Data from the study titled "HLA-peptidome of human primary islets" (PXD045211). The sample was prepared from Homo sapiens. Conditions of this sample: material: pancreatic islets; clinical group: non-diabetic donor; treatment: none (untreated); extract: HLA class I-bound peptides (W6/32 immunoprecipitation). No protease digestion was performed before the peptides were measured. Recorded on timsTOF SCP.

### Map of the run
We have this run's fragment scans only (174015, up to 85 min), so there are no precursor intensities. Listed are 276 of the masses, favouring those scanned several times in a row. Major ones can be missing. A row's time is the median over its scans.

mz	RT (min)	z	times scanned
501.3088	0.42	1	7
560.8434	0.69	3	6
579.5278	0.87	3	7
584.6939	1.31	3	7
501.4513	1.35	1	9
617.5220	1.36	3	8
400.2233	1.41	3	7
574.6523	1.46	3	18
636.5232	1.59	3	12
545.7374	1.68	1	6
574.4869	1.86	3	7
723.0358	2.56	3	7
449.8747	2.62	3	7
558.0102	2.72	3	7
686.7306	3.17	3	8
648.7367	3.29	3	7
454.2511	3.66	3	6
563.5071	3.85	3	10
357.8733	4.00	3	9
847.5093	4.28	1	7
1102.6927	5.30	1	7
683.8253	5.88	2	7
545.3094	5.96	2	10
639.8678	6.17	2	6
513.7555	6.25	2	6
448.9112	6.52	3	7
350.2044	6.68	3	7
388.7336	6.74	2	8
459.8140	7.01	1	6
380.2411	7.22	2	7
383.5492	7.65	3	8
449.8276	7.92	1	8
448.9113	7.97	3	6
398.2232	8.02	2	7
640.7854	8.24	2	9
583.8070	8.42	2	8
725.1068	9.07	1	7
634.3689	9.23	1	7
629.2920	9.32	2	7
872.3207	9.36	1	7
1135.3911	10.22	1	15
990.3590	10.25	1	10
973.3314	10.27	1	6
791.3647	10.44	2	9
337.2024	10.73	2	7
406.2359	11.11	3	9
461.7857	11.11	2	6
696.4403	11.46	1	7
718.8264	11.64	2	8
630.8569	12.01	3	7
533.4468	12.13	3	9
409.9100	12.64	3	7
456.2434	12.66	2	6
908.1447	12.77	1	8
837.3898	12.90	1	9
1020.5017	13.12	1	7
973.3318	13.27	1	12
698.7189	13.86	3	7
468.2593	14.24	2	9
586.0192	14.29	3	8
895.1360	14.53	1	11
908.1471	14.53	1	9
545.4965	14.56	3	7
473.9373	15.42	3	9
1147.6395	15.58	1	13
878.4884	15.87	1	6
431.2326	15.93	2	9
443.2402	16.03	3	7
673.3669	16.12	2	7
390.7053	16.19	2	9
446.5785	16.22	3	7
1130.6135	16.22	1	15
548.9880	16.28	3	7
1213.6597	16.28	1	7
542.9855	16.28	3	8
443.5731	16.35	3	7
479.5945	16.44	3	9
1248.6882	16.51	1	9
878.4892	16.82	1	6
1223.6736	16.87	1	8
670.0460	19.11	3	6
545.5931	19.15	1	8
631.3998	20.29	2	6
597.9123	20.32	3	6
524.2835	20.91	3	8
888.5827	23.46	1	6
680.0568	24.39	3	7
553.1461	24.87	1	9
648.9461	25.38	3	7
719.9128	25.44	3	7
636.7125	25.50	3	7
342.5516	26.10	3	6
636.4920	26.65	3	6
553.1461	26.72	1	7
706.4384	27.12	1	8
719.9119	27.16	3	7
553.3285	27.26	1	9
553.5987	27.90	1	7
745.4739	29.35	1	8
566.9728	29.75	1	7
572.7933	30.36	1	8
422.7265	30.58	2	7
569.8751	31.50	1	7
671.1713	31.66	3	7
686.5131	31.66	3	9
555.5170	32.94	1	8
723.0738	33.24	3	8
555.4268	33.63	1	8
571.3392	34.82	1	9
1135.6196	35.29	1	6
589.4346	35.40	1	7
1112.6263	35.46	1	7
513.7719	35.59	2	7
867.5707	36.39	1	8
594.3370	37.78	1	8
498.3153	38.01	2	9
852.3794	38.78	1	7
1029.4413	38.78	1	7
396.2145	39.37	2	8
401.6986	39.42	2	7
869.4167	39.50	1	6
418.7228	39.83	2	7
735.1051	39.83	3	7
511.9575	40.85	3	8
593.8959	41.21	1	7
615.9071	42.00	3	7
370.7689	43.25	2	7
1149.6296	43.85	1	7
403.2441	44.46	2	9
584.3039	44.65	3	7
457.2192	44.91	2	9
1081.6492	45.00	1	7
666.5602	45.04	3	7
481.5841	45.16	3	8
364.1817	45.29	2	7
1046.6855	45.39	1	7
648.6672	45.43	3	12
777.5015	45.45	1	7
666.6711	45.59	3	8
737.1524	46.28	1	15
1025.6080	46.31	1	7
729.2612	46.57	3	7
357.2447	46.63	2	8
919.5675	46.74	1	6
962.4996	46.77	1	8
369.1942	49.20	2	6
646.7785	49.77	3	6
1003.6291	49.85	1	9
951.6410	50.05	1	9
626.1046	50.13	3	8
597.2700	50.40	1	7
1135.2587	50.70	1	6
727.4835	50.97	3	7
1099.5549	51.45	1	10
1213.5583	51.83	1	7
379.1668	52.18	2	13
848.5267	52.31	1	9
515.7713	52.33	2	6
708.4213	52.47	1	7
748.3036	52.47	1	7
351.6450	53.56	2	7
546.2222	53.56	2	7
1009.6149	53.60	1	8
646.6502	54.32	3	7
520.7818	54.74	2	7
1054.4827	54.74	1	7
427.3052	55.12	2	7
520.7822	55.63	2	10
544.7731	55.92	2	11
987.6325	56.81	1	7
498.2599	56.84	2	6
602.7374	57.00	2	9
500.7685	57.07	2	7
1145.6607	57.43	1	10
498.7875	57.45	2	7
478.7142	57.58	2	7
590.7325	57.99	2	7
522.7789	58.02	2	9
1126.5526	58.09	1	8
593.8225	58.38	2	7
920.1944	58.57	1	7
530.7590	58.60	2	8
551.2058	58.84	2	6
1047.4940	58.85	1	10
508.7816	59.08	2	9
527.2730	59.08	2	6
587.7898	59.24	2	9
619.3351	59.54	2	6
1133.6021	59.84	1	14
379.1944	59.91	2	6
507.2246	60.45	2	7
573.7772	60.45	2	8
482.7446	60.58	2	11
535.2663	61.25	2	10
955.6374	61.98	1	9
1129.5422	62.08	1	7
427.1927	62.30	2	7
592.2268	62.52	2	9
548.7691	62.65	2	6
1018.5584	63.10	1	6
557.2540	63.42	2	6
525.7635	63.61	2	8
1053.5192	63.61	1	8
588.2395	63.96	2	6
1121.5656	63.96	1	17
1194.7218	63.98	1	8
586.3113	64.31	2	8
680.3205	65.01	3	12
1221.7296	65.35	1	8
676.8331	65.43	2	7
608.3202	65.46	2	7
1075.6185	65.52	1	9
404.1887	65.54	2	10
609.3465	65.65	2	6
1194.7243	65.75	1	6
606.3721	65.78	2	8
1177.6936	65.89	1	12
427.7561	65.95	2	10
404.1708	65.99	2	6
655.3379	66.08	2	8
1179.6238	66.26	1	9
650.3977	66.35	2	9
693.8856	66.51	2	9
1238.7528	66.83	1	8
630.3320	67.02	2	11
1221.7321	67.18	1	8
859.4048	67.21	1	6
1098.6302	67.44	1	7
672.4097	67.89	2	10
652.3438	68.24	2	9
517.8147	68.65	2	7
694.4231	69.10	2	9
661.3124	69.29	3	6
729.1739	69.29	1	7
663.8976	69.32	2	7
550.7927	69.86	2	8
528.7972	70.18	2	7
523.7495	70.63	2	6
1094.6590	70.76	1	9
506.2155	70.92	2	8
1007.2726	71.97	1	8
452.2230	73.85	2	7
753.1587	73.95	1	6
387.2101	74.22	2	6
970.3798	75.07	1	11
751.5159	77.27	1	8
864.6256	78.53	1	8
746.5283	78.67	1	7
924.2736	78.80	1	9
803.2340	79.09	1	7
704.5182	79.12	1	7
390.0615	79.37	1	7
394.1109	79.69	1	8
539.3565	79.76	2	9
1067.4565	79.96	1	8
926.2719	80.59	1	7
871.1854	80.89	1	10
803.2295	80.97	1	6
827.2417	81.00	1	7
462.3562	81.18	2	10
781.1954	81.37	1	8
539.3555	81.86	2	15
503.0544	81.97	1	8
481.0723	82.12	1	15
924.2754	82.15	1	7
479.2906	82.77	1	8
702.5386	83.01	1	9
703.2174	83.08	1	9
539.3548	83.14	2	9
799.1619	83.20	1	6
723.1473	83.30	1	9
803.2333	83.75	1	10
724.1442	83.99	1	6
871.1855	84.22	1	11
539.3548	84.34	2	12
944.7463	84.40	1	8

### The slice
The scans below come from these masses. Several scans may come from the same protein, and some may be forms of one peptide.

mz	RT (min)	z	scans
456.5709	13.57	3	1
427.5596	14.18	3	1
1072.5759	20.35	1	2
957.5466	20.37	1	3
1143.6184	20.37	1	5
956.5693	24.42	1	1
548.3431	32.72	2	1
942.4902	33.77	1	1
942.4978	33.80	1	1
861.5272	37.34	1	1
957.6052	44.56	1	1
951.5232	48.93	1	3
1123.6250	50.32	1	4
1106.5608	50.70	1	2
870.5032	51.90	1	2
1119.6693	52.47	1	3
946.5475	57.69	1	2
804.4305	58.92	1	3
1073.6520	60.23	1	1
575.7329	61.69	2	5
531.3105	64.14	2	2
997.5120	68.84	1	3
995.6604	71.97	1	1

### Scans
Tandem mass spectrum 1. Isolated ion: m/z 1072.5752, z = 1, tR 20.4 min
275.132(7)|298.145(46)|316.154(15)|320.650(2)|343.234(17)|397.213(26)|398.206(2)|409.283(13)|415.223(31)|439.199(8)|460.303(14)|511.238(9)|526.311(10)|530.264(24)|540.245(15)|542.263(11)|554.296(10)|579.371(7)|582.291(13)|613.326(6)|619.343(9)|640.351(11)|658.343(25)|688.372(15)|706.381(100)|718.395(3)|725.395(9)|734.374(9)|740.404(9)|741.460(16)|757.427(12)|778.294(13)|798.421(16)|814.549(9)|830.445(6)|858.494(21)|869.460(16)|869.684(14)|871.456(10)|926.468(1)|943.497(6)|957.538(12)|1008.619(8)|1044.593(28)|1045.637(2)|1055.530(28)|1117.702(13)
Proposed sequence: DVTVKYYGK (confidence 99%)
Annotation:
275.132(7) "none"|298.145(46) "none"|316.154(15) "b3"|320.650(2) "none"|343.234(17) "none"|397.213(26) "b4-18"|398.206(2) "none"|409.283(13) "none"|415.223(31) "b4"|439.199(8) "none"|460.303(14) "none"|511.238(9) "none"|526.311(10) "none"|530.264(24) "y4"|540.245(15) "none"|542.263(11) "none"|554.296(10) "internal-VKYY"|579.371(7) "none"|582.291(13) "none"|613.326(6) "none"|619.343(9) "none"|640.351(11) "none"|658.343(25) "y5"|688.372(15) "b6-18"|706.381(100) "b6"|718.395(3) "none"|725.395(9) "none"|734.374(9) "none"|740.404(9) "y6-17"|741.460(16) "none"|757.427(12) "y6"|778.294(13) "none"|798.421(16) "none"|814.549(9) "none"|830.445(6) "none"|858.494(21) "y7"|869.460(16) "b7"|869.684(14) "none"|871.456(10) "none"|926.468(1) "b8"|943.497(6) "none"|957.538(12) "y8"|1008.619(8) "none"|1044.593(28) "none"|1045.637(2) "none"|1055.530(28) "p-17"|1117.702(13) "none"

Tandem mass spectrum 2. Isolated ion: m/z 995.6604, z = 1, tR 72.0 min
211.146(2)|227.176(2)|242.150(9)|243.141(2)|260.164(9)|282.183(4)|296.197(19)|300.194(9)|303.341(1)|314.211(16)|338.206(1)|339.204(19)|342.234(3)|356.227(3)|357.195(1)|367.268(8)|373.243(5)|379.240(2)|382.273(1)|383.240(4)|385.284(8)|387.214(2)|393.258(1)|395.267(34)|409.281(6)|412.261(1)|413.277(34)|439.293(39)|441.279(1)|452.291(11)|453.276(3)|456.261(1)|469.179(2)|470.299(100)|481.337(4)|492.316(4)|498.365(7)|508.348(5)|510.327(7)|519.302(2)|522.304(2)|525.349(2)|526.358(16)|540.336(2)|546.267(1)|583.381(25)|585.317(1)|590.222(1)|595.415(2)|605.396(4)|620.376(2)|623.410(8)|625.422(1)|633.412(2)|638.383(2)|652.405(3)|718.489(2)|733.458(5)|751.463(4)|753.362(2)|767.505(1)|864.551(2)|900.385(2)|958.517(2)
Proposed sequence: ILSVIPLQL (confidence 99%)
Annotation:
211.146(2) "internal-IP"|227.176(2) "b2"|242.150(9) "y2-18"|243.141(2) "none"|260.164(9) "y2"|282.183(4) "internal-LSV-18"|296.197(19) "none"|300.194(9) "internal-LSV"|303.341(1) "none"|314.211(16) "b3"|338.206(1) "none"|339.204(19) "internal-PLQ"|342.234(3) "none"|356.227(3) "none"|357.195(1) "none"|367.268(8) "none"|373.243(5) "y3"|379.240(2) "none"|382.273(1) "none"|383.240(4) "none"|385.284(8) "a4"|387.214(2) "none"|393.258(1) "none"|395.267(34) "b4-18"|409.281(6) "none"|412.261(1) "none"|413.277(34) "b4"|439.293(39) "none"|441.279(1) "none"|452.291(11) "y4-18"|453.276(3) "y4-17"|456.261(1) "none"|469.179(2) "none"|470.299(100) "y4"|481.337(4) "none"|492.316(4) "none"|498.365(7) "a5"|508.348(5) "b5-18"|510.327(7) "none"|519.302(2) "none"|522.304(2) "none"|525.349(2) "none"|526.358(16) "b5"|540.336(2) "none"|546.267(1) "none"|583.381(25) "y5"|585.317(1) "none"|590.222(1) "none"|595.415(2) "a6"|605.396(4) "b6-18"|620.376(2) "none"|623.410(8) "b6"|625.422(1) "none"|633.412(2) "none"|638.383(2) "none"|652.405(3) "none"|718.489(2) "b7-18"|733.458(5) "none"|751.463(4) "y7-18"|753.362(2) "none"|767.505(1) "none"|864.551(2) "b8"|900.385(2) "none"|958.517(2) "none"

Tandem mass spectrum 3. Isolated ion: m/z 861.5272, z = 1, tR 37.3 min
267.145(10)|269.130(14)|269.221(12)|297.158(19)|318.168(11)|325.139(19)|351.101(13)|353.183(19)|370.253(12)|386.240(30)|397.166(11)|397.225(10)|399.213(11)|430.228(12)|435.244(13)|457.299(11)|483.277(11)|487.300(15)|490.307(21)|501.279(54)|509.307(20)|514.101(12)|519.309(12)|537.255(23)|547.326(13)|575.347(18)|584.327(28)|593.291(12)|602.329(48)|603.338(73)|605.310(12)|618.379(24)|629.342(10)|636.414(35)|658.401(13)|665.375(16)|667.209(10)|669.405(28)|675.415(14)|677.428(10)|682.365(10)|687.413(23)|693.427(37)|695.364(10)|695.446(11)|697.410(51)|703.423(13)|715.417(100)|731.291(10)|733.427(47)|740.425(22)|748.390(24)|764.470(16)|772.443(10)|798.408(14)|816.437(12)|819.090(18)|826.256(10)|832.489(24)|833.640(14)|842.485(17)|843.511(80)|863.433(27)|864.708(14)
Proposed sequence: PAGKFTIK (confidence 98%)
Annotation:
267.145(10) "none"|269.130(14) "none"|269.221(12) "none"|297.158(19) "none"|318.168(11) "none"|325.139(19) "none"|351.101(13) "none"|353.183(19) "none"|370.253(12) "none"|386.240(30) "none"|397.166(11) "none"|397.225(10) "none"|399.213(11) "none"|430.228(12) "none"|435.244(13) "none"|457.299(11) "none"|483.277(11) "b5-18"|487.300(15) "none"|490.307(21) "y4-18"|501.279(54) "b5"|509.307(20) "none"|514.101(12) "none"|519.309(12) "none"|537.255(23) "none"|547.326(13) "none"|575.347(18) "none"|584.327(28) "b6-18"|593.291(12) "none"|602.329(48) "b6"|603.338(73) "none"|605.310(12) "none"|618.379(24) "none"|629.342(10) "none"|636.414(35) "y5"|658.401(13) "none"|665.375(16) "none"|667.209(10) "none"|669.405(28) "none"|675.415(14) "y6-18"|677.428(10) "none"|682.365(10) "none"|687.413(23) "a7"|693.427(37) "y6"|695.364(10) "none"|695.446(11) "none"|697.410(51) "b7-18"|703.423(13) "none"|715.417(100) "b7"|731.291(10) "none"|733.427(47) "none"|740.425(22) "none"|748.390(24) "none"|764.470(16) "y7"|772.443(10) "none"|798.408(14) "none"|816.437(12) "none"|819.090(18) "none"|826.256(10) "none"|832.489(24) "none"|833.640(14) "none"|842.485(17) "none"|843.511(80) "p-18"|863.433(27) "none"|864.708(14) "none"

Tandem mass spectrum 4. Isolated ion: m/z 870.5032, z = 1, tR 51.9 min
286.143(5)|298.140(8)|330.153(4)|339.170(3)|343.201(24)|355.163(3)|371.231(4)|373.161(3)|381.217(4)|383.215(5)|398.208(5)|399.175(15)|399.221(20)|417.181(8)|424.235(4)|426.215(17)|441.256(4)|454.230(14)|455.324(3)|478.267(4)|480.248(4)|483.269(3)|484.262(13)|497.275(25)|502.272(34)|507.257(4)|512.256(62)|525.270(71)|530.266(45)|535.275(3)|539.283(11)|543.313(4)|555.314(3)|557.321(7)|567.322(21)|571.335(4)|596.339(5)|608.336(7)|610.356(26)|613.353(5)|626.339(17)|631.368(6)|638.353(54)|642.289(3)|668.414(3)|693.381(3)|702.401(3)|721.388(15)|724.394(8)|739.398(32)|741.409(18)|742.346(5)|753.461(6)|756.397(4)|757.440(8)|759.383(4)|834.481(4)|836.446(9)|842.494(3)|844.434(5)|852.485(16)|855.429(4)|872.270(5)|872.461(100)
Proposed sequence: APAEGVLTL (confidence 99%)
Annotation:
286.143(5) "internal-EGV"|298.140(8) "internal-PAE"|330.153(4) "none"|339.170(3) "none"|343.201(24) "none"|355.163(3) "internal-PAEG"|371.231(4) "internal-GVLT"|373.161(3) "none"|381.217(4) "none"|383.215(5) "none"|398.208(5) "none"|399.175(15) "none"|399.221(20) "internal-EGVL"|417.181(8) "none"|424.235(4) "none"|426.215(17) "none"|441.256(4) "none"|454.230(14) "internal-PAEGV"|455.324(3) "none"|478.267(4) "none"|480.248(4) "none"|483.269(3) "none"|484.262(13) "none"|497.275(25) "a6"|502.272(34) "none"|507.257(4) "b6-18"|512.256(62) "none"|525.270(71) "b6"|530.266(45) "none"|535.275(3) "none"|539.283(11) "none"|543.313(4) "none"|555.314(3) "none"|557.321(7) "none"|567.322(21) "internal-PAEGVL"|571.335(4) "none"|596.339(5) "none"|608.336(7) "none"|610.356(26) "a7"|613.353(5) "y6-18"|626.339(17) "none"|631.368(6) "y6"|638.353(54) "b7"|642.289(3) "none"|668.414(3) "none"|693.381(3) "none"|702.401(3) "y7"|721.388(15) "b8-18"|724.394(8) "none"|739.398(32) "b8"|741.409(18) "none"|742.346(5) "none"|753.461(6) "none"|756.397(4) "none"|757.440(8) "none"|759.383(4) "none"|834.481(4) "none"|836.446(9) "none"|842.494(3) "none"|844.434(5) "none"|852.485(16) "p-18"|855.429(4) "none"|872.270(5) "none"|872.461(100) "none"

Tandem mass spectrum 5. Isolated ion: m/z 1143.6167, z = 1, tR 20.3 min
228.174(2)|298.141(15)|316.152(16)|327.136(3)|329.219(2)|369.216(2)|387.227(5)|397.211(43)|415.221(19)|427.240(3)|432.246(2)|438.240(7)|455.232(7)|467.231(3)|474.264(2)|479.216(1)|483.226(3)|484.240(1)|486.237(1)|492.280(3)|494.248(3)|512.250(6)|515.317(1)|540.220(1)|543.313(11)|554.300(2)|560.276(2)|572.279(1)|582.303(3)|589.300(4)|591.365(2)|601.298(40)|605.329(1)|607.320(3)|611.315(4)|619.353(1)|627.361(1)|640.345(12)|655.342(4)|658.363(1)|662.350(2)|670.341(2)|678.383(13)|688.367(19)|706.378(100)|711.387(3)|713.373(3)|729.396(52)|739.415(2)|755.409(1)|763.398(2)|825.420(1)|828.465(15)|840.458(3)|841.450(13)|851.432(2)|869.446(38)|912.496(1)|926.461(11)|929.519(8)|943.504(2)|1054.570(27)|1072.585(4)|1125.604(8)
Compared with scan 1, this peptide measures about 71.04 Da heavier. Shared peaks include that scan's b3, b4, b6, b7 and b8. Moved by the same mass: scan 1's y4 to 601.30 (y5 here), y5 to 729.40 (y6 here), y6 to 828.47 (y7 here), y7 to 929.52 (y8 here).
Proposed sequence: DVTVKYYGKA (confidence 99%)
Annotation:
228.174(2) "internal-VK"|298.141(15) "none"|316.152(16) "b3"|327.136(3) "internal-YY"|329.219(2) "internal-TVK"|369.216(2) "none"|387.227(5) "a4"|397.211(43) "none"|415.221(19) "b4"|427.240(3) "none"|432.246(2) "none"|438.240(7) "y4"|455.232(7) "internal-KYY"|467.231(3) "none"|474.264(2) "none"|479.216(1) "none"|483.226(3) "none"|484.240(1) "none"|486.237(1) "none"|492.280(3) "internal-TVKY"|494.248(3) "none"|512.250(6) "internal-KYYG"|515.317(1) "a5"|540.220(1) "none"|543.313(11) "b5"|554.300(2) "internal-VKYY"|560.276(2) "none"|572.279(1) "none"|582.303(3) "none"|589.300(4) "none"|591.365(2) "none"|601.298(40) "y5"|605.329(1) "none"|607.320(3) "none"|611.315(4) "none"|619.353(1) "none"|627.361(1) "none"|640.345(12) "none"|655.342(4) "none"|658.363(1) "none"|662.350(2) "none"|670.341(2) "none"|678.383(13) "a6"|688.367(19) "b6-18"|706.378(100) "b6"|711.387(3) "none"|713.373(3) "none"|729.396(52) "y6"|739.415(2) "none"|755.409(1) "none"|763.398(2) "none"|825.420(1) "none"|828.465(15) "y7"|840.458(3) "none"|841.450(13) "a7"|851.432(2) "b7-18"|869.446(38) "b7"|912.496(1) "y8-17"|926.461(11) "b8"|929.519(8) "y8"|943.504(2) "none"|1054.570(27) "b9"|1072.585(4) "none"|1125.604(8) "p-18"

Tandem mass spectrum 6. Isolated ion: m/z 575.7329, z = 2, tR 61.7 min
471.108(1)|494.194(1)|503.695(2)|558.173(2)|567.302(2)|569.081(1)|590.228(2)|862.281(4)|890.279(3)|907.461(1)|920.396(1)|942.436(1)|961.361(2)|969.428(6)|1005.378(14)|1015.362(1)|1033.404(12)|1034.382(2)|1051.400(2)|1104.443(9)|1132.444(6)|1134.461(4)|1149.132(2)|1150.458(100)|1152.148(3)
Proposed sequence: no peptide assigned

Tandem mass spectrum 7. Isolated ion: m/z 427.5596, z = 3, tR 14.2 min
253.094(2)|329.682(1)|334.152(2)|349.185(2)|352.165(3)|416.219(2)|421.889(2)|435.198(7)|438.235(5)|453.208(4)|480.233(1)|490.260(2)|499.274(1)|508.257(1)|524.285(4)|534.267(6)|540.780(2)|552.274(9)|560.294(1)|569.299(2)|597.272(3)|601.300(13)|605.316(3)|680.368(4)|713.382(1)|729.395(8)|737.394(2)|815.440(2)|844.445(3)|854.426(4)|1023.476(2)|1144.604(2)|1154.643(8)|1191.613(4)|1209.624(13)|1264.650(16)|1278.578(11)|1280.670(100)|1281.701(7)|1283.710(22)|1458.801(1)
Compared with scan 5, this peptide measures about 137.05 Da heavier. Shared peaks include that scan's y4, y5 and y6. Moved by the same mass: scan 5's b3 to 453.21 (b4 here), b4 to 552.27 (b5 here), b5 to 680.37 (b6 here), b9 to 1191.61 (b10 here).
Proposed sequence: HDVTVKYYGKA (confidence 99%)
Annotation:
253.094(2) "b2"|329.682(1) "none"|334.152(2) "b3-18"|349.185(2) "internal-YGK"|352.165(3) "b3"|416.219(2) "none"|421.889(2) "p-17^3"|435.198(7) "b4-18"|438.235(5) "y4"|453.208(4) "b4"|480.233(1) "none"|490.260(2) "none"|499.274(1) "none"|508.257(1) "none"|524.285(4) "a5"|534.267(6) "b5-18"|540.780(2) "none"|552.274(9) "b5"|560.294(1) "none"|569.299(2) "none"|597.272(3) "none"|601.300(13) "y5"|605.316(3) "none"|680.368(4) "b6"|713.382(1) "none"|729.395(8) "y6"|737.394(2) "none"|815.440(2) "none"|844.445(3) "none"|854.426(4) "none"|1023.476(2) "none"|1144.604(2) "none"|1154.643(8) "none"|1191.613(4) "b10"|1209.624(13) "none"|1264.650(16) "none"|1278.578(11) "none"|1280.670(100) "p"|1281.701(7) "none"|1283.710(22) "none"|1458.801(1) "none"

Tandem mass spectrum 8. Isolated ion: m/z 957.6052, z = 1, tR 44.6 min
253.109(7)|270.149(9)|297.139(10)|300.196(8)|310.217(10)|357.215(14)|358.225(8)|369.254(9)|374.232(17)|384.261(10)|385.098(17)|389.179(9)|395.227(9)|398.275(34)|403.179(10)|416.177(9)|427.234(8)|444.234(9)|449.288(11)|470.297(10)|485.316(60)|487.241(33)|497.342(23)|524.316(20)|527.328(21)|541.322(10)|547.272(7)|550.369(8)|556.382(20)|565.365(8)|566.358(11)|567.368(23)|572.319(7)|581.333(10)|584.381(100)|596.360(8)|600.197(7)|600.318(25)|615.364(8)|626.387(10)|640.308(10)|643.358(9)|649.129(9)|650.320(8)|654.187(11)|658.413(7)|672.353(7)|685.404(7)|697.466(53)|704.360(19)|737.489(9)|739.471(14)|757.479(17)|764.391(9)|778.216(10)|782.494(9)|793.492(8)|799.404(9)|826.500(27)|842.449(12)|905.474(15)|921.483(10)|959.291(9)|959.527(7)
Proposed sequence: TVVGKVLEI (confidence 95%)
Annotation:
253.109(7) "none"|270.149(9) "none"|297.139(10) "none"|300.196(8) "b3"|310.217(10) "none"|357.215(14) "b4"|358.225(8) "none"|369.254(9) "none"|374.232(17) "y3"|384.261(10) "internal-VVGK"|385.098(17) "none"|389.179(9) "none"|395.227(9) "none"|398.275(34) "internal-GKVL"|403.179(10) "none"|416.177(9) "none"|427.234(8) "none"|444.234(9) "none"|449.288(11) "none"|470.297(10) "internal-KVLE"|485.316(60) "b5"|487.241(33) "none"|497.342(23) "none"|524.316(20) "none"|527.328(21) "none"|541.322(10) "none"|547.272(7) "none"|550.369(8) "none"|556.382(20) "a6"|565.365(8) "none"|566.358(11) "b6-18"|567.368(23) "b6-17"|572.319(7) "none"|581.333(10) "none"|584.381(100) "b6"|596.360(8) "none"|600.197(7) "none"|600.318(25) "none"|615.364(8) "none"|626.387(10) "none"|640.308(10) "none"|643.358(9) "none"|649.129(9) "none"|650.320(8) "none"|654.187(11) "none"|658.413(7) "y6"|672.353(7) "none"|685.404(7) "none"|697.466(53) "b7"|704.360(19) "none"|737.489(9) "none"|739.471(14) "y7-18"|757.479(17) "y7"|764.391(9) "none"|778.216(10) "none"|782.494(9) "none"|793.492(8) "none"|799.404(9) "none"|826.500(27) "b8"|842.449(12) "none"|905.474(15) "none"|921.483(10) "none"|959.291(9) "none"|959.527(7) "none"

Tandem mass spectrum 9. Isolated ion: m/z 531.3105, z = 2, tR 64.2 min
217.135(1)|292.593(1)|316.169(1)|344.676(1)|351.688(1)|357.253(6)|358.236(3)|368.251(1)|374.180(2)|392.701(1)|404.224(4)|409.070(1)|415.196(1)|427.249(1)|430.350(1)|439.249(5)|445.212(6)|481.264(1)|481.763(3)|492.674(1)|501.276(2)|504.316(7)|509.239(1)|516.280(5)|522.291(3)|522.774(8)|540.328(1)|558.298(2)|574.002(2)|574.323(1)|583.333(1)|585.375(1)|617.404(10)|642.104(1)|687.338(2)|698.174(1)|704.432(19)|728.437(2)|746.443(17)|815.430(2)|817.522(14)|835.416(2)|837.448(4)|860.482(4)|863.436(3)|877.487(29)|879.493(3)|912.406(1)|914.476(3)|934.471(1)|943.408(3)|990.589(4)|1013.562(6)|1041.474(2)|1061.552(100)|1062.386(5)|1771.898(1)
Proposed sequence: ALMELFPKL (confidence 99%)
Annotation:
217.135(1) "none"|292.593(1) "none"|316.169(1) "b3"|344.676(1) "none"|351.688(1) "none"|357.253(6) "y3"|358.236(3) "none"|368.251(1) "none"|374.180(2) "internal-LME"|392.701(1) "none"|404.224(4) "none"|409.070(1) "none"|415.196(1) "none"|427.249(1) "none"|430.350(1) "none"|439.249(5) "y7^2"|445.212(6) "b4"|481.264(1) "none"|481.763(3) "none"|492.674(1) "none"|501.276(2) "none"|504.316(7) "y4"|509.239(1) "none"|516.280(5) "none"|522.291(3) "none"|522.774(8) "none"|540.328(1) "none"|558.298(2) "b5"|574.002(2) "none"|574.323(1) "none"|583.333(1) "none"|585.375(1) "none"|617.404(10) "y5"|642.104(1) "none"|687.338(2) "none"|698.174(1) "none"|704.432(19) "none"|728.437(2) "y6-18"|746.443(17) "y6"|815.430(2) "none"|817.522(14) "none"|835.416(2) "none"|837.448(4) "none"|860.482(4) "none"|863.436(3) "none"|877.487(29) "y7"|879.493(3) "none"|912.406(1) "none"|914.476(3) "none"|934.471(1) "none"|943.408(3) "none"|990.589(4) "y8"|1013.562(6) "none"|1041.474(2) "none"|1061.552(100) "none"|1062.386(5) "none"|1771.898(1) "none"

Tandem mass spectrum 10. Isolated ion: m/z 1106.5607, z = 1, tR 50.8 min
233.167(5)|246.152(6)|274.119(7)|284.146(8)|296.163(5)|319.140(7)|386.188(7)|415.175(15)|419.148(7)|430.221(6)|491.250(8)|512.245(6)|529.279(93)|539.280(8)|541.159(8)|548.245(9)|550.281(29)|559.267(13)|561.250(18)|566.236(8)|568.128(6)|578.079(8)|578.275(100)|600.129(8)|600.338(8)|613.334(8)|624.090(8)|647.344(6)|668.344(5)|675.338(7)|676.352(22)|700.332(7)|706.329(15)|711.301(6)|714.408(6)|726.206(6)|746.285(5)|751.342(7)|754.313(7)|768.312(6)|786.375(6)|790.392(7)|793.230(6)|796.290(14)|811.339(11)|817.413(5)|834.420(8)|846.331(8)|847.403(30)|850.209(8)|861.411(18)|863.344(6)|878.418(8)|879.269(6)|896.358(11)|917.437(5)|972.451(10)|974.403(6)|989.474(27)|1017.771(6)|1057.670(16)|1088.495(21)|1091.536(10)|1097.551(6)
Proposed sequence: KMGNFPWQV (confidence 99%)
Annotation:
233.167(5) "none"|246.152(6) "y2"|274.119(7) "none"|284.146(8) "internal-PW"|296.163(5) "none"|319.140(7) "internal-GNF"|386.188(7) "none"|415.175(15) "none"|419.148(7) "none"|430.221(6) "none"|491.250(8) "none"|512.245(6) "y4-17"|529.279(93) "y4"|539.280(8) "none"|541.159(8) "none"|548.245(9) "none"|550.281(29) "a5"|559.267(13) "internal-FPWQ"|561.250(18) "b5-17"|566.236(8) "none"|568.128(6) "none"|578.079(8) "none"|578.275(100) "b5"|600.129(8) "none"|600.338(8) "none"|613.334(8) "none"|624.090(8) "none"|647.344(6) "a6"|668.344(5) "none"|675.338(7) "b6"|676.352(22) "y5"|700.332(7) "none"|706.329(15) "none"|711.301(6) "none"|714.408(6) "none"|726.206(6) "none"|746.285(5) "none"|751.342(7) "none"|754.313(7) "none"|768.312(6) "none"|786.375(6) "none"|790.392(7) "y6"|793.230(6) "none"|796.290(14) "none"|811.339(11) "none"|817.413(5) "none"|834.420(8) "none"|846.331(8) "none"|847.403(30) "y7"|850.209(8) "none"|861.411(18) "b7"|863.344(6) "none"|878.418(8) "none"|879.269(6) "none"|896.358(11) "none"|917.437(5) "none"|972.451(10) "b8-17"|974.403(6) "none"|989.474(27) "b8"|1017.771(6) "none"|1057.670(16) "none"|1088.495(21) "none"|1091.536(10) "none"|1097.551(6) "none"

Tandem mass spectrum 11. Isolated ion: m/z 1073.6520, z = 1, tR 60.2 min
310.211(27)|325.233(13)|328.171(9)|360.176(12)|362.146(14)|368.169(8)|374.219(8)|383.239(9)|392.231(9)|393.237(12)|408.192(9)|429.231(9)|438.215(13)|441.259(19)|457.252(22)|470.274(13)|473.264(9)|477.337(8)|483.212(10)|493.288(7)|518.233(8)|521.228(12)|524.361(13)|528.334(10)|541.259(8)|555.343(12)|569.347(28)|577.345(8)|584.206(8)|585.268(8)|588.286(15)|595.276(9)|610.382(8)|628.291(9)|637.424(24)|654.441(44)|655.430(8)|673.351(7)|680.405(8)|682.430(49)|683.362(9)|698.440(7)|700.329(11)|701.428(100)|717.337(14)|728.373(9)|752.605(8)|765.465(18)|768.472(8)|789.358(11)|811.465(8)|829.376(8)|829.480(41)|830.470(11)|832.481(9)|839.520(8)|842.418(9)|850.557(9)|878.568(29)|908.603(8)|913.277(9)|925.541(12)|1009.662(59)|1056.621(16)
Proposed sequence: KLMPVIM(ox)II (confidence 98%)
Annotation:
310.211(27) "internal-PVI"|325.233(13) "none"|328.171(9) "internal-MPV"|360.176(12) "none"|362.146(14) "none"|368.169(8) "none"|374.219(8) "none"|383.239(9) "none"|392.231(9) "y3"|393.237(12) "none"|408.192(9) "none"|429.231(9) "none"|438.215(13) "none"|441.259(19) "internal-LMPV"|457.252(22) "internal-PVIM(ox)"|470.274(13) "b4"|473.264(9) "none"|477.337(8) "none"|483.212(10) "none"|493.288(7) "none"|518.233(8) "none"|521.228(12) "none"|524.361(13) "none"|528.334(10) "none"|541.259(8) "none"|555.343(12) "none"|569.347(28) "b5"|577.345(8) "none"|584.206(8) "none"|585.268(8) "none"|588.286(15) "none"|595.276(9) "none"|610.382(8) "none"|628.291(9) "none"|637.424(24) "y6-64"|654.441(44) "a6"|655.430(8) "none"|673.351(7) "none"|680.405(8) "none"|682.430(49) "b6"|683.362(9) "none"|698.440(7) "none"|700.329(11) "none"|701.428(100) "y6"|717.337(14) "none"|728.373(9) "none"|752.605(8) "none"|765.465(18) "b7-64"|768.472(8) "y7-64"|789.358(11) "none"|811.465(8) "b7-18"|829.376(8) "none"|829.480(41) "b7"|830.470(11) "b7 isotope"|832.481(9) "y7"|839.520(8) "none"|842.418(9) "none"|850.557(9) "none"|878.568(29) "none"|908.603(8) "none"|913.277(9) "none"|925.541(12) "b8-17"|1009.662(59) "p-64"|1056.621(16) "p-17"

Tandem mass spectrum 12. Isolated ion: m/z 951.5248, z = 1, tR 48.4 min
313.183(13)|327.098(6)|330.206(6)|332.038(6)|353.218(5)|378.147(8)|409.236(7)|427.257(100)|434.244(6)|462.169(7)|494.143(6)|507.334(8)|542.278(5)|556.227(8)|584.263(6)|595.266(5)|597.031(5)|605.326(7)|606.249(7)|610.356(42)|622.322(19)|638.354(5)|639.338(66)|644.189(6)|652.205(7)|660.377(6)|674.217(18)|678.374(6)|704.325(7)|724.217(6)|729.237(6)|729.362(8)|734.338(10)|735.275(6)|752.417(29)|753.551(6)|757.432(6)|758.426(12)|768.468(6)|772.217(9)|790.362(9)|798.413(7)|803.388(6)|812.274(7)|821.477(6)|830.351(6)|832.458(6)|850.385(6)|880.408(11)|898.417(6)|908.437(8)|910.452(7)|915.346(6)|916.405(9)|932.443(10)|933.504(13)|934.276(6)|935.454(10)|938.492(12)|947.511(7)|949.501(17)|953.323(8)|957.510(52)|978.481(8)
Proposed sequence: AQLPDPPTI (confidence 99%)
Annotation:
313.183(13) "b3"|327.098(6) "none"|330.206(6) "y3"|332.038(6) "none"|353.218(5) "none"|378.147(8) "none"|409.236(7) "y4-18"|427.257(100) "y4"|434.244(6) "none"|462.169(7) "none"|494.143(6) "none"|507.334(8) "none"|542.278(5) "y5"|556.227(8) "none"|584.263(6) "none"|595.266(5) "none"|597.031(5) "none"|605.326(7) "none"|606.249(7) "none"|610.356(42) "none"|622.322(19) "b6"|638.354(5) "none"|639.338(66) "y6"|644.189(6) "none"|652.205(7) "none"|660.377(6) "none"|674.217(18) "none"|678.374(6) "none"|704.325(7) "none"|724.217(6) "none"|729.237(6) "none"|729.362(8) "none"|734.338(10) "none"|735.275(6) "none"|752.417(29) "y7"|753.551(6) "none"|757.432(6) "none"|758.426(12) "none"|768.468(6) "none"|772.217(9) "none"|790.362(9) "none"|798.413(7) "none"|803.388(6) "b8-17"|812.274(7) "none"|821.477(6) "none"|830.351(6) "none"|832.458(6) "none"|850.385(6) "none"|880.408(11) "none"|898.417(6) "none"|908.437(8) "none"|910.452(7) "none"|915.346(6) "none"|916.405(9) "none"|932.443(10) "none"|933.504(13) "p-18"|934.276(6) "none"|935.454(10) "none"|938.492(12) "none"|947.511(7) "none"|949.501(17) "none"|953.323(8) "none"|957.510(52) "none"|978.481(8) "none"

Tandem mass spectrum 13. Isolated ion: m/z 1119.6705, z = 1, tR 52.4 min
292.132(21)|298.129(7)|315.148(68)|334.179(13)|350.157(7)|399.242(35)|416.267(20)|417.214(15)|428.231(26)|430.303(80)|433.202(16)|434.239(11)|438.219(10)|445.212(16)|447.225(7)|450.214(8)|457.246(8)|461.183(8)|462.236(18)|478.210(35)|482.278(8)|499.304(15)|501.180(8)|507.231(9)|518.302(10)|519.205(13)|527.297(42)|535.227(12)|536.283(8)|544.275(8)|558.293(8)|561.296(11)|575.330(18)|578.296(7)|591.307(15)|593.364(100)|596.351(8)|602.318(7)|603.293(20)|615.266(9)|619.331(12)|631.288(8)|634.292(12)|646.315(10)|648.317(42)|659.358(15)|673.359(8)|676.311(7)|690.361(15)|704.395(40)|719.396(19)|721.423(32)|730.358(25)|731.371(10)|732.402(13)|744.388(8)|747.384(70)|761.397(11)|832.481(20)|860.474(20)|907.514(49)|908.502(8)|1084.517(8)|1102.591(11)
Proposed sequence: VIWQYGLLK (confidence 99%)
Annotation:
292.132(21) "internal-QY"|298.129(7) "none"|315.148(68) "internal-WQ"|334.179(13) "internal-YGL"|350.157(7) "none"|399.242(35) "b3"|416.267(20) "none"|417.214(15) "none"|428.231(26) "internal-IWQ"|430.303(80) "y4"|433.202(16) "none"|434.239(11) "none"|438.219(10) "none"|445.212(16) "none"|447.225(7) "none"|450.214(8) "none"|457.246(8) "none"|461.183(8) "none"|462.236(18) "internal-QYGL"|478.210(35) "internal-WQY"|482.278(8) "none"|499.304(15) "a4"|501.180(8) "none"|507.231(9) "none"|518.302(10) "none"|519.205(13) "none"|527.297(42) "b4"|535.227(12) "internal-WQYG"|536.283(8) "none"|544.275(8) "none"|558.293(8) "none"|561.296(11) "none"|575.330(18) "none"|578.296(7) "none"|591.307(15) "none"|593.364(100) "y5"|596.351(8) "none"|602.318(7) "none"|603.293(20) "none"|615.266(9) "none"|619.331(12) "none"|631.288(8) "none"|634.292(12) "none"|646.315(10) "none"|648.317(42) "none"|659.358(15) "none"|673.359(8) "none"|676.311(7) "none"|690.361(15) "b5"|704.395(40) "y6-17"|719.396(19) "a6"|721.423(32) "y6"|730.358(25) "b6-17"|731.371(10) "b6-17 isotope"|732.402(13) "none"|744.388(8) "none"|747.384(70) "b6"|761.397(11) "none"|832.481(20) "a7"|860.474(20) "b7"|907.514(49) "y7"|908.502(8) "y7 isotope"|1084.517(8) "none"|1102.591(11) "none"

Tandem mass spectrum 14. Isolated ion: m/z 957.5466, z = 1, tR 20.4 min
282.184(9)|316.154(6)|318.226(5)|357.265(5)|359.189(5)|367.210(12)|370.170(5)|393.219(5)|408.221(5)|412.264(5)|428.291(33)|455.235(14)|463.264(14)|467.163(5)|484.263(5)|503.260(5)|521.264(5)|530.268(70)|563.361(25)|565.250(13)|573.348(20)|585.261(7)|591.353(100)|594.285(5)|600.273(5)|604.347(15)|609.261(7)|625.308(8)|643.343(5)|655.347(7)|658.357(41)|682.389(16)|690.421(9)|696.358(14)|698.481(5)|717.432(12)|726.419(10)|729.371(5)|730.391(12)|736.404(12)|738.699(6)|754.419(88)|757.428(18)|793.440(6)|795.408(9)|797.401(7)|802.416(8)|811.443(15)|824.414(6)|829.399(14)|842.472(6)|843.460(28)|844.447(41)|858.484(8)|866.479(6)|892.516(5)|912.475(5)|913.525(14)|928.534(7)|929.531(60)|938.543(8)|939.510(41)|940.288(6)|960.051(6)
Compared with scan 1, this peptide measures about 115.03 Da lighter. Shared peaks include that scan's y4, y5, y6 and y7. Moved by the same mass: that scan's b6 to 591.35 (b5 here), b7 to 754.42 (b6 here), b8 to 811.44 (b7 here).
Proposed sequence: VTVKYYGK (confidence 99%)
Annotation:
282.184(9) "none"|316.154(6) "none"|318.226(5) "none"|357.265(5) "none"|359.189(5) "none"|367.210(12) "y3"|370.170(5) "none"|393.219(5) "none"|408.221(5) "none"|412.264(5) "none"|428.291(33) "b4"|455.235(14) "internal-KYY"|463.264(14) "none"|467.163(5) "none"|484.263(5) "none"|503.260(5) "none"|521.264(5) "none"|530.268(70) "y4"|563.361(25) "a5"|565.250(13) "none"|573.348(20) "b5-18"|585.261(7) "none"|591.353(100) "b5"|594.285(5) "none"|600.273(5) "none"|604.347(15) "none"|609.261(7) "none"|625.308(8) "none"|643.343(5) "none"|655.347(7) "none"|658.357(41) "y5"|682.389(16) "none"|690.421(9) "none"|696.358(14) "none"|698.481(5) "none"|717.432(12) "none"|726.419(10) "a6"|729.371(5) "none"|730.391(12) "none"|736.404(12) "b6-18"|738.699(6) "none"|754.419(88) "b6"|757.428(18) "y6"|793.440(6) "b7-18"|795.408(9) "none"|797.401(7) "none"|802.416(8) "none"|811.443(15) "b7"|824.414(6) "none"|829.399(14) "none"|842.472(6) "none"|843.460(28) "none"|844.447(41) "none"|858.484(8) "y7"|866.479(6) "none"|892.516(5) "none"|912.475(5) "none"|913.525(14) "none"|928.534(7) "none"|929.531(60) "none"|938.543(8) "none"|939.510(41) "none"|940.288(6) "none"|960.051(6) "none"

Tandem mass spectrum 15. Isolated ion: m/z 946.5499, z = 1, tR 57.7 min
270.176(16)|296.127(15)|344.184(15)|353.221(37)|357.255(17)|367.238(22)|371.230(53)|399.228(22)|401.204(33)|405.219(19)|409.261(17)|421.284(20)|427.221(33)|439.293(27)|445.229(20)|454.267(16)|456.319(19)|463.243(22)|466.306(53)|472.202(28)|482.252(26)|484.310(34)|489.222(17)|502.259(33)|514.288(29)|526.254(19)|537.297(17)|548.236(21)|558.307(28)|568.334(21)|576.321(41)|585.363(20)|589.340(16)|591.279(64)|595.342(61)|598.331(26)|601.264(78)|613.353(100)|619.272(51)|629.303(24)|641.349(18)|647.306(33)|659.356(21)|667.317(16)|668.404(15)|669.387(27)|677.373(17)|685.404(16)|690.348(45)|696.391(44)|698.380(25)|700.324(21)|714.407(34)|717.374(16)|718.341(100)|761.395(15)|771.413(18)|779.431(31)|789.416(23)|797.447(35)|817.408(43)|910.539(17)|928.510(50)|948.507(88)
Proposed sequence: GLVTLETTI (confidence 90%) / EIKLETTL (confidence 10%)
The evidence is split between these peptides.
Annotation (top candidate):
270.176(16) "b3"|296.127(15) "none"|344.184(15) "internal-TLE"|353.221(37) "b4-18"|357.255(17) "none"|367.238(22) "none"|371.230(53) "b4"|399.228(22) "none"|401.204(33) "none"|405.219(19) "none"|409.261(17) "none"|421.284(20) "none"|427.221(33) "none"|439.293(27) "none"|445.229(20) "y4-18"|454.267(16) "none"|456.319(19) "a5"|463.243(22) "y4"|466.306(53) "b5-18"|472.202(28) "none"|482.252(26) "none"|484.310(34) "b5"|489.222(17) "none"|502.259(33) "none"|514.288(29) "none"|526.254(19) "none"|537.297(17) "none"|548.236(21) "none"|558.307(28) "y5-18"|568.334(21) "none"|576.321(41) "y5"|585.363(20) "a6"|589.340(16) "none"|591.279(64) "none"|595.342(61) "b6-18"|598.331(26) "none"|601.264(78) "none"|613.353(100) "b6"|619.272(51) "none"|629.303(24) "none"|641.349(18) "none"|647.306(33) "none"|659.356(21) "y6-18"|667.317(16) "none"|668.404(15) "none"|669.387(27) "none"|677.373(17) "y6"|685.404(16) "none"|690.348(45) "none"|696.391(44) "b7-18"|698.380(25) "none"|700.324(21) "none"|714.407(34) "b7"|717.374(16) "none"|718.341(100) "none"|761.395(15) "none"|771.413(18) "none"|779.431(31) "none"|789.416(23) "none"|797.447(35) "b8-18"|817.408(43) "none"|910.539(17) "none"|928.510(50) "p-18"|948.507(88) "none"

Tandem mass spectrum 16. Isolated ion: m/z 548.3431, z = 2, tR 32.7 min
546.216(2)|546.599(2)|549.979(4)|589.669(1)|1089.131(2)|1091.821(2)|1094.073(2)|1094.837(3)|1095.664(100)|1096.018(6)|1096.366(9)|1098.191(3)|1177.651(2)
Proposed sequence: unassigned

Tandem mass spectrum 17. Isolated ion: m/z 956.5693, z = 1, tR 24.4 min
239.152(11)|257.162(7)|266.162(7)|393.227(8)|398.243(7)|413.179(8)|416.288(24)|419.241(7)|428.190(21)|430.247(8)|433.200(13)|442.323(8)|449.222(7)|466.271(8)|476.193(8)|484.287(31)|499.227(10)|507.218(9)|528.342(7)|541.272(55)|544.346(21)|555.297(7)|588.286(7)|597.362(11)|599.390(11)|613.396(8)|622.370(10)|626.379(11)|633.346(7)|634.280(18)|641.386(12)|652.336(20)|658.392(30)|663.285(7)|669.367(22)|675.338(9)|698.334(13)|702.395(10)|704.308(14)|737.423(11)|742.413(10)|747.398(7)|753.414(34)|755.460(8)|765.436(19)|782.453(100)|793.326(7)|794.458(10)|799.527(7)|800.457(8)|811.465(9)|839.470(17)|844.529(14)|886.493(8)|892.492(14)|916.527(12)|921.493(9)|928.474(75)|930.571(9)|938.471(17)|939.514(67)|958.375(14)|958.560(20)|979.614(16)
Proposed sequence: GQINQKLGV (confidence 99%)
Annotation:
239.152(11) "none"|257.162(7) "none"|266.162(7) "none"|393.227(8) "none"|398.243(7) "none"|413.179(8) "none"|416.288(24) "y4"|419.241(7) "none"|428.190(21) "none"|430.247(8) "none"|433.200(13) "none"|442.323(8) "none"|449.222(7) "none"|466.271(8) "none"|476.193(8) "none"|484.287(31) "internal-INQK"|499.227(10) "none"|507.218(9) "none"|528.342(7) "none"|541.272(55) "b5"|544.346(21) "y5"|555.297(7) "none"|588.286(7) "none"|597.362(11) "none"|599.390(11) "none"|613.396(8) "none"|622.370(10) "none"|626.379(11) "none"|633.346(7) "none"|634.280(18) "none"|641.386(12) "none"|652.336(20) "b6-17"|658.392(30) "y6"|663.285(7) "none"|669.367(22) "b6"|675.338(9) "none"|698.334(13) "none"|702.395(10) "none"|704.308(14) "none"|737.423(11) "none"|742.413(10) "none"|747.398(7) "none"|753.414(34) "none"|755.460(8) "none"|765.436(19) "b7-17"|782.453(100) "b7"|793.326(7) "none"|794.458(10) "none"|799.527(7) "none"|800.457(8) "none"|811.465(9) "none"|839.470(17) "b8"|844.529(14) "none"|886.493(8) "none"|892.492(14) "none"|916.527(12) "none"|921.493(9) "none"|928.474(75) "none"|930.571(9) "none"|938.471(17) "none"|939.514(67) "p-17"|958.375(14) "none"|958.560(20) "none"|979.614(16) "none"

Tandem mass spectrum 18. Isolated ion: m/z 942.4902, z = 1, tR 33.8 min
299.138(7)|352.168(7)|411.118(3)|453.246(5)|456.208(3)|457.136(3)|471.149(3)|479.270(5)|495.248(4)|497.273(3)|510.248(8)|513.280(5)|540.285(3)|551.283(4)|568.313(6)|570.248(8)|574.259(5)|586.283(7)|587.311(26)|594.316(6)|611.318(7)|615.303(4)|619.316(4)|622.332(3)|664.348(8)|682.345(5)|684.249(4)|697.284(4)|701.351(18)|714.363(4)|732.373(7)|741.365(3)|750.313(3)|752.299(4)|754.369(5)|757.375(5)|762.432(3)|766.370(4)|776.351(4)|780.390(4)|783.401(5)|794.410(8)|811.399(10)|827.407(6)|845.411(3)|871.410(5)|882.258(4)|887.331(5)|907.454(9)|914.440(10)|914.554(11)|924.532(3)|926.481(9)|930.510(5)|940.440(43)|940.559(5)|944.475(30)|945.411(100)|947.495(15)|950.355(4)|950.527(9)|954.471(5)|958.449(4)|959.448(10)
Proposed sequence: IQNPSAAEL (confidence 99%)
Annotation:
299.138(7) "none"|352.168(7) "none"|411.118(3) "none"|453.246(5) "b4"|456.208(3) "none"|457.136(3) "none"|471.149(3) "none"|479.270(5) "none"|495.248(4) "none"|497.273(3) "none"|510.248(8) "none"|513.280(5) "none"|540.285(3) "b5"|551.283(4) "none"|568.313(6) "none"|570.248(8) "none"|574.259(5) "none"|586.283(7) "none"|587.311(26) "y6"|594.316(6) "none"|611.318(7) "b6"|615.303(4) "none"|619.316(4) "none"|622.332(3) "none"|664.348(8) "b7-18"|682.345(5) "b7"|684.249(4) "none"|697.284(4) "none"|701.351(18) "y7"|714.363(4) "none"|732.373(7) "none"|741.365(3) "none"|750.313(3) "none"|752.299(4) "none"|754.369(5) "none"|757.375(5) "none"|762.432(3) "none"|766.370(4) "none"|776.351(4) "none"|780.390(4) "none"|783.401(5) "a8"|794.410(8) "none"|811.399(10) "b8"|827.407(6) "none"|845.411(3) "none"|871.410(5) "none"|882.258(4) "none"|887.331(5) "none"|907.454(9) "none"|914.440(10) "none"|914.554(11) "none"|924.532(3) "none"|926.481(9) "none"|930.510(5) "none"|940.440(43) "none"|940.559(5) "none"|944.475(30) "none"|945.411(100) "none"|947.495(15) "none"|950.355(4) "none"|950.527(9) "none"|954.471(5) "none"|958.449(4) "none"|959.448(10) "none"

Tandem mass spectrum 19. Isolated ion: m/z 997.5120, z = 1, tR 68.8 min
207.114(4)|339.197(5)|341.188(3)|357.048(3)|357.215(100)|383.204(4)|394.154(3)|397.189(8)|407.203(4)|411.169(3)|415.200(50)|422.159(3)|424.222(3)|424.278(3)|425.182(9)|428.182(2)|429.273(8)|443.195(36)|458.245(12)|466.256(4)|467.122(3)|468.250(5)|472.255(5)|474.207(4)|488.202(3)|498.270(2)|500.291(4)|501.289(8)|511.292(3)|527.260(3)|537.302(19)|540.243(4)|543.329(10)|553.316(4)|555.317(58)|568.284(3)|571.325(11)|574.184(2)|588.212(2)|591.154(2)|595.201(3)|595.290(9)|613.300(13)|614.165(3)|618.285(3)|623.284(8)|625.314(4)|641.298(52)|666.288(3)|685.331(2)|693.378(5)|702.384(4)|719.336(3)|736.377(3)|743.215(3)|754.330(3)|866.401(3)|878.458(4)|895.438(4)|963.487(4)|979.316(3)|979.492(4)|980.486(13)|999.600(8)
Proposed sequence: (pyro)-QPSFPTPQL (confidence 99%)
Annotation:
207.114(4) "none"|339.197(5) "none"|341.188(3) "none"|357.048(3) "none"|357.215(100) "y3"|383.204(4) "none"|394.154(3) "none"|397.189(8) "none"|407.203(4) "none"|411.169(3) "none"|415.200(50) "a4"|422.159(3) "none"|424.222(3) "internal-PTPQ"|424.278(3) "none"|425.182(9) "b4-18"|428.182(2) "none"|429.273(8) "none"|443.195(36) "b4"|458.245(12) "none"|466.256(4) "none"|467.122(3) "none"|468.250(5) "none"|472.255(5) "none"|474.207(4) "none"|488.202(3) "none"|498.270(2) "none"|500.291(4) "none"|501.289(8) "none"|511.292(3) "none"|527.260(3) "none"|537.302(19) "y5-18"|540.243(4) "b5"|543.329(10) "none"|553.316(4) "none"|555.317(58) "y5"|568.284(3) "none"|571.325(11) "none"|574.184(2) "none"|588.212(2) "none"|591.154(2) "none"|595.201(3) "none"|595.290(9) "none"|613.300(13) "a6"|614.165(3) "none"|618.285(3) "none"|623.284(8) "b6-18"|625.314(4) "none"|641.298(52) "b6"|666.288(3) "none"|685.331(2) "none"|693.378(5) "none"|702.384(4) "y6"|719.336(3) "none"|736.377(3) "none"|743.215(3) "none"|754.330(3) "none"|866.401(3) "b8"|878.458(4) "none"|895.438(4) "none"|963.487(4) "none"|979.316(3) "none"|979.492(4) "p-18"|980.486(13) "p-17"|999.600(8) "none"

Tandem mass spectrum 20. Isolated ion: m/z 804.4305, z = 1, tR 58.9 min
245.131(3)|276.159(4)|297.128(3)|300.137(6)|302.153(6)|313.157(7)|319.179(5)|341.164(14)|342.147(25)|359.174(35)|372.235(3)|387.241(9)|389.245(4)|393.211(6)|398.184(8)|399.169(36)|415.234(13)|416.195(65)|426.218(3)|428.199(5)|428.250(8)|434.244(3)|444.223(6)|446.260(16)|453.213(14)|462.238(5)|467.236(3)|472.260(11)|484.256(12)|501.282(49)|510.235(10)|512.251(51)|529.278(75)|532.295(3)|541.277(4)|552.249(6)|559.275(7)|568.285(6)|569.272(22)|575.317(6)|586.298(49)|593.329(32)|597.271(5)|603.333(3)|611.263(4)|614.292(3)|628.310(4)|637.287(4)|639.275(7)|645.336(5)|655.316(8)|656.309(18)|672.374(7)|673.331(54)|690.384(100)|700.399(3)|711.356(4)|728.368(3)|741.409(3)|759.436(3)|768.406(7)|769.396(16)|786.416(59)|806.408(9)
Proposed sequence: NPFGLGSL (confidence 99%)
Annotation:
245.131(3) "internal-PF"|276.159(4) "y3"|297.128(3) "none"|300.137(6) "none"|302.153(6) "internal-PFG"|313.157(7) "none"|319.179(5) "none"|341.164(14) "none"|342.147(25) "none"|359.174(35) "b3"|372.235(3) "none"|387.241(9) "none"|389.245(4) "y4"|393.211(6) "none"|398.184(8) "b4-18"|399.169(36) "b4-17"|415.234(13) "internal-PFGL"|416.195(65) "b4"|426.218(3) "none"|428.199(5) "none"|428.250(8) "y5-18"|434.244(3) "none"|444.223(6) "none"|446.260(16) "y5"|453.213(14) "none"|462.238(5) "none"|467.236(3) "none"|472.260(11) "internal-PFGLG"|484.256(12) "none"|501.282(49) "a5"|510.235(10) "none"|512.251(51) "b5-17"|529.278(75) "b5"|532.295(3) "none"|541.277(4) "none"|552.249(6) "none"|559.275(7) "none"|568.285(6) "b6-18"|569.272(22) "b6-17"|575.317(6) "y6-18"|586.298(49) "b6"|593.329(32) "y6"|597.271(5) "none"|603.333(3) "none"|611.263(4) "none"|614.292(3) "none"|628.310(4) "none"|637.287(4) "none"|639.275(7) "none"|645.336(5) "a7"|655.316(8) "b7-18"|656.309(18) "b7-17"|672.374(7) "y7-18"|673.331(54) "b7"|690.384(100) "y7"|700.399(3) "none"|711.356(4) "none"|728.368(3) "none"|741.409(3) "none"|759.436(3) "none"|768.406(7) "none"|769.396(16) "none"|786.416(59) "p-18"|806.408(9) "none"

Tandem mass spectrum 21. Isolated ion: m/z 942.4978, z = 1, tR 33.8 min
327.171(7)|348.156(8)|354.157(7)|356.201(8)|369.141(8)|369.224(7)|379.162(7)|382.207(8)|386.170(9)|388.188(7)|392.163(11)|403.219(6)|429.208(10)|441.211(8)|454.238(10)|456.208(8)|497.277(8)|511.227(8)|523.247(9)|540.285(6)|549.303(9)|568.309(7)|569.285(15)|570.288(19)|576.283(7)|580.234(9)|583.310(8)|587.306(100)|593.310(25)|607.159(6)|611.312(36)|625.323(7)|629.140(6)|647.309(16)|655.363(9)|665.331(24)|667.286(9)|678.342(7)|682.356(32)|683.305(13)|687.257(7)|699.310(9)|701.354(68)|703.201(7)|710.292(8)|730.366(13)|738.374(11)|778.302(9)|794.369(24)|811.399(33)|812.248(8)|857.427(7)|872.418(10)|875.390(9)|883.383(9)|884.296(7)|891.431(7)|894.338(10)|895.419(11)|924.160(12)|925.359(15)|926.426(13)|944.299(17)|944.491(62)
The same precursor as scan 18 and at about the same time. The peaks in common include scan 18's b5, b6, b7, b8, y6 and y7.
Proposed sequence: IQNPSAAEL (confidence 99%)
Annotation:
327.171(7) "internal-PSAA"|348.156(8) "none"|354.157(7) "none"|356.201(8) "b3"|369.141(8) "none"|369.224(7) "none"|379.162(7) "none"|382.207(8) "none"|386.170(9) "none"|388.188(7) "none"|392.163(11) "none"|403.219(6) "y4"|429.208(10) "none"|441.211(8) "none"|454.238(10) "none"|456.208(8) "internal-PSAAE"|497.277(8) "none"|511.227(8) "none"|523.247(9) "b5-17"|540.285(6) "b5"|549.303(9) "none"|568.309(7) "none"|569.285(15) "y6-18"|570.288(19) "none"|576.283(7) "none"|580.234(9) "none"|583.310(8) "none"|587.306(100) "y6"|593.310(25) "b6-18"|607.159(6) "none"|611.312(36) "b6"|625.323(7) "none"|629.140(6) "none"|647.309(16) "none"|655.363(9) "none"|665.331(24) "b7-17"|667.286(9) "none"|678.342(7) "none"|682.356(32) "b7"|683.305(13) "none"|687.257(7) "none"|699.310(9) "none"|701.354(68) "y7"|703.201(7) "none"|710.292(8) "none"|730.366(13) "none"|738.374(11) "none"|778.302(9) "none"|794.369(24) "b8-17"|811.399(33) "b8"|812.248(8) "none"|857.427(7) "none"|872.418(10) "none"|875.390(9) "none"|883.383(9) "none"|884.296(7) "none"|891.431(7) "none"|894.338(10) "none"|895.419(11) "none"|924.160(12) "none"|925.359(15) "none"|926.426(13) "none"|944.299(17) "none"|944.491(62) "none"

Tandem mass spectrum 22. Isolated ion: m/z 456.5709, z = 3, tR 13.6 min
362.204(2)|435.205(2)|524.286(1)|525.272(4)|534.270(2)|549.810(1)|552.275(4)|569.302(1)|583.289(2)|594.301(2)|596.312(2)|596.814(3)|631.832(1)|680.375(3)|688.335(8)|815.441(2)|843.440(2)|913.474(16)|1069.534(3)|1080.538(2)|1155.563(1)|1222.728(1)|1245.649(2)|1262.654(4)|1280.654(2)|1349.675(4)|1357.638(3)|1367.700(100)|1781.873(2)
Relative to scan 7, this peptide measures about 87.03 Da heavier. The peaks in common include that scan's b5 and b6. Moved by the same mass: scan 7's y4 to 525.27 (y5 here), y5 to 688.34 (y6 here).
Proposed sequence: HDVTVKYYGKAS (confidence 99%)
Annotation:
362.204(2) "y4"|435.205(2) "b4-18"|524.286(1) "a5"|525.272(4) "y5"|534.270(2) "b5-18"|549.810(1) "none"|552.275(4) "b5"|569.302(1) "none"|583.289(2) "none"|594.301(2) "none"|596.312(2) "b10^2"|596.814(3) "none"|631.832(1) "b11^2"|680.375(3) "b6"|688.335(8) "y6"|815.441(2) "a7"|843.440(2) "b7"|913.474(16) "none"|1069.534(3) "none"|1080.538(2) "none"|1155.563(1) "none"|1222.728(1) "none"|1245.649(2) "none"|1262.654(4) "b11"|1280.654(2) "none"|1349.675(4) "none"|1357.638(3) "none"|1367.700(100) "p"|1781.873(2) "none"

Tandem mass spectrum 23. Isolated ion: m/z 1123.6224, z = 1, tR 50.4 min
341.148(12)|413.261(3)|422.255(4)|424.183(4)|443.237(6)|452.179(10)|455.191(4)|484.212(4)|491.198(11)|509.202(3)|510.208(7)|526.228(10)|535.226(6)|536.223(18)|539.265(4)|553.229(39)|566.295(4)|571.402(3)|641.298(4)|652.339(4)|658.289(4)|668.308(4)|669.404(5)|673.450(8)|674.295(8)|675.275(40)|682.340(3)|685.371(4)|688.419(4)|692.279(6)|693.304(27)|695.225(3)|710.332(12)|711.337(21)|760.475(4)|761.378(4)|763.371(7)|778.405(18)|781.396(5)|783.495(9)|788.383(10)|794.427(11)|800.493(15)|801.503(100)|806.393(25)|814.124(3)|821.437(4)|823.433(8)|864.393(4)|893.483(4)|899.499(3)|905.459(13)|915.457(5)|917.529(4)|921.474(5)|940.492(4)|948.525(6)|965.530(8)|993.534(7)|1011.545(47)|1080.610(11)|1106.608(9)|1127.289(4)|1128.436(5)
Proposed sequence: (pyro)-QPDQTRIVAL (confidence 90%)
Annotation:
341.148(12) "none"|413.261(3) "none"|422.255(4) "none"|424.183(4) "a4"|443.237(6) "none"|452.179(10) "b4"|455.191(4) "none"|484.212(4) "none"|491.198(11) "none"|509.202(3) "none"|510.208(7) "none"|526.228(10) "none"|535.226(6) "b5-18"|536.223(18) "none"|539.265(4) "none"|553.229(39) "b5"|566.295(4) "none"|571.402(3) "y5"|641.298(4) "none"|652.339(4) "none"|658.289(4) "none"|668.308(4) "none"|669.404(5) "none"|673.450(8) "none"|674.295(8) "none"|675.275(40) "none"|682.340(3) "none"|685.371(4) "none"|688.419(4) "none"|692.279(6) "b6-17"|693.304(27) "none"|695.225(3) "none"|710.332(12) "none"|711.337(21) "none"|760.475(4) "none"|761.378(4) "none"|763.371(7) "none"|778.405(18) "none"|781.396(5) "none"|783.495(9) "y7-17"|788.383(10) "none"|794.427(11) "none"|800.493(15) "y7"|801.503(100) "none"|806.393(25) "none"|814.124(3) "none"|821.437(4) "none"|823.433(8) "none"|864.393(4) "none"|893.483(4) "a8"|899.499(3) "none"|905.459(13) "none"|915.457(5) "none"|917.529(4) "none"|921.474(5) "b8"|940.492(4) "none"|948.525(6) "none"|965.530(8) "none"|993.534(7) "none"|1011.545(47) "none"|1080.610(11) "none"|1106.608(9) "p-17"|1127.289(4) "none"|1128.436(5) "none"

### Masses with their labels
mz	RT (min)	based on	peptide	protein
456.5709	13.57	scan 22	HDVTVKYYGKAS	PM20D2
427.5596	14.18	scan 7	HDVTVKYYGKA	PM20D2
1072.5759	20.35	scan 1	DVTVKYYGK	PM20D2
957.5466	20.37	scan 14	VTVKYYGK	PM20D2
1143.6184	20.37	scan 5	DVTVKYYGKA	PM20D2
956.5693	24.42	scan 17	GQINQKLGV	UTP20
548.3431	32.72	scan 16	unknown	-
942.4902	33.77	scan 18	IQNPSAAEL	EPS8L2
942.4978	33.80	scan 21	IQNPSAAEL	EPS8L2
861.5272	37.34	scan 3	PAGKFTIK	PLBD2
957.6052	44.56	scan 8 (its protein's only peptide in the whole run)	TVVGKVLEI	R3HDM1 (rests on one peptide)
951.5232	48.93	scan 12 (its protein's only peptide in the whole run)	AQLPDPPTI	TXNDC11 (rests on one peptide)
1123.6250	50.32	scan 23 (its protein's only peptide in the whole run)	(pyro)-QPDQTRIVAL	FBL (rests on one peptide)
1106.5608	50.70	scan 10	KMGNFPWQV	C1R
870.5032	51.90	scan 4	APAEGVLTL	EPS8L2
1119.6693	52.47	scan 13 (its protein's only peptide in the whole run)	VIWQYGLLK	LANCL1 (rests on one peptide)
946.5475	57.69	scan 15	GLVTLETTI	PLBD2
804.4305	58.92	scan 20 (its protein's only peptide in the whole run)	NPFGLGSL	UBQLN2 (rests on one peptide)
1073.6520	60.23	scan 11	KLMPVIM(ox)II	GFPT1
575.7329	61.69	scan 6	unknown	-
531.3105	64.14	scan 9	ALMELFPKL	UTP20
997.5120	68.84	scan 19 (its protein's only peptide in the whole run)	(pyro)-QPSFPTPQL	BAHD1 (rests on one peptide)
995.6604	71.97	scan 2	ILSVIPLQL	GFPT1 (or a close relative)

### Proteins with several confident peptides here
- Scans 1, 5, 7, 14 and 22: 5 peptides of Xaa-Arg dipeptidase (PM20D2, Q8IYS1). These scans cover residues 204-215 of its 436 residues.
- Scans 2 and 11: 2 peptides of Glutamine--fructose-6-phosphate aminotransferase [isomerizing] 1 (GFPT1, Q06210). These scans cover residues 603-611 and 665-673 of its 699 residues. 1 of the peptides could also come from a close relative.
- Scans 3 and 15: 2 peptides of Putative phospholipase B-like 2 (PLBD2, Q8NHP8). These scans cover residues 203-210 and 318-326 of its 589 residues.
- Scans 4, 18 and 21: 2 peptides of Epidermal growth factor receptor kinase substrate 8-like protein 2 (EPS8L2, Q9H6S3). These scans cover residues 296-304 and 335-343 of its 715 residues.
- Scans 9 and 17: 2 peptides of Small subunit processome component 20 homolog (UTP20, O75691). These scans cover residues 626-634 and 1666-1674 of its 2785 residues.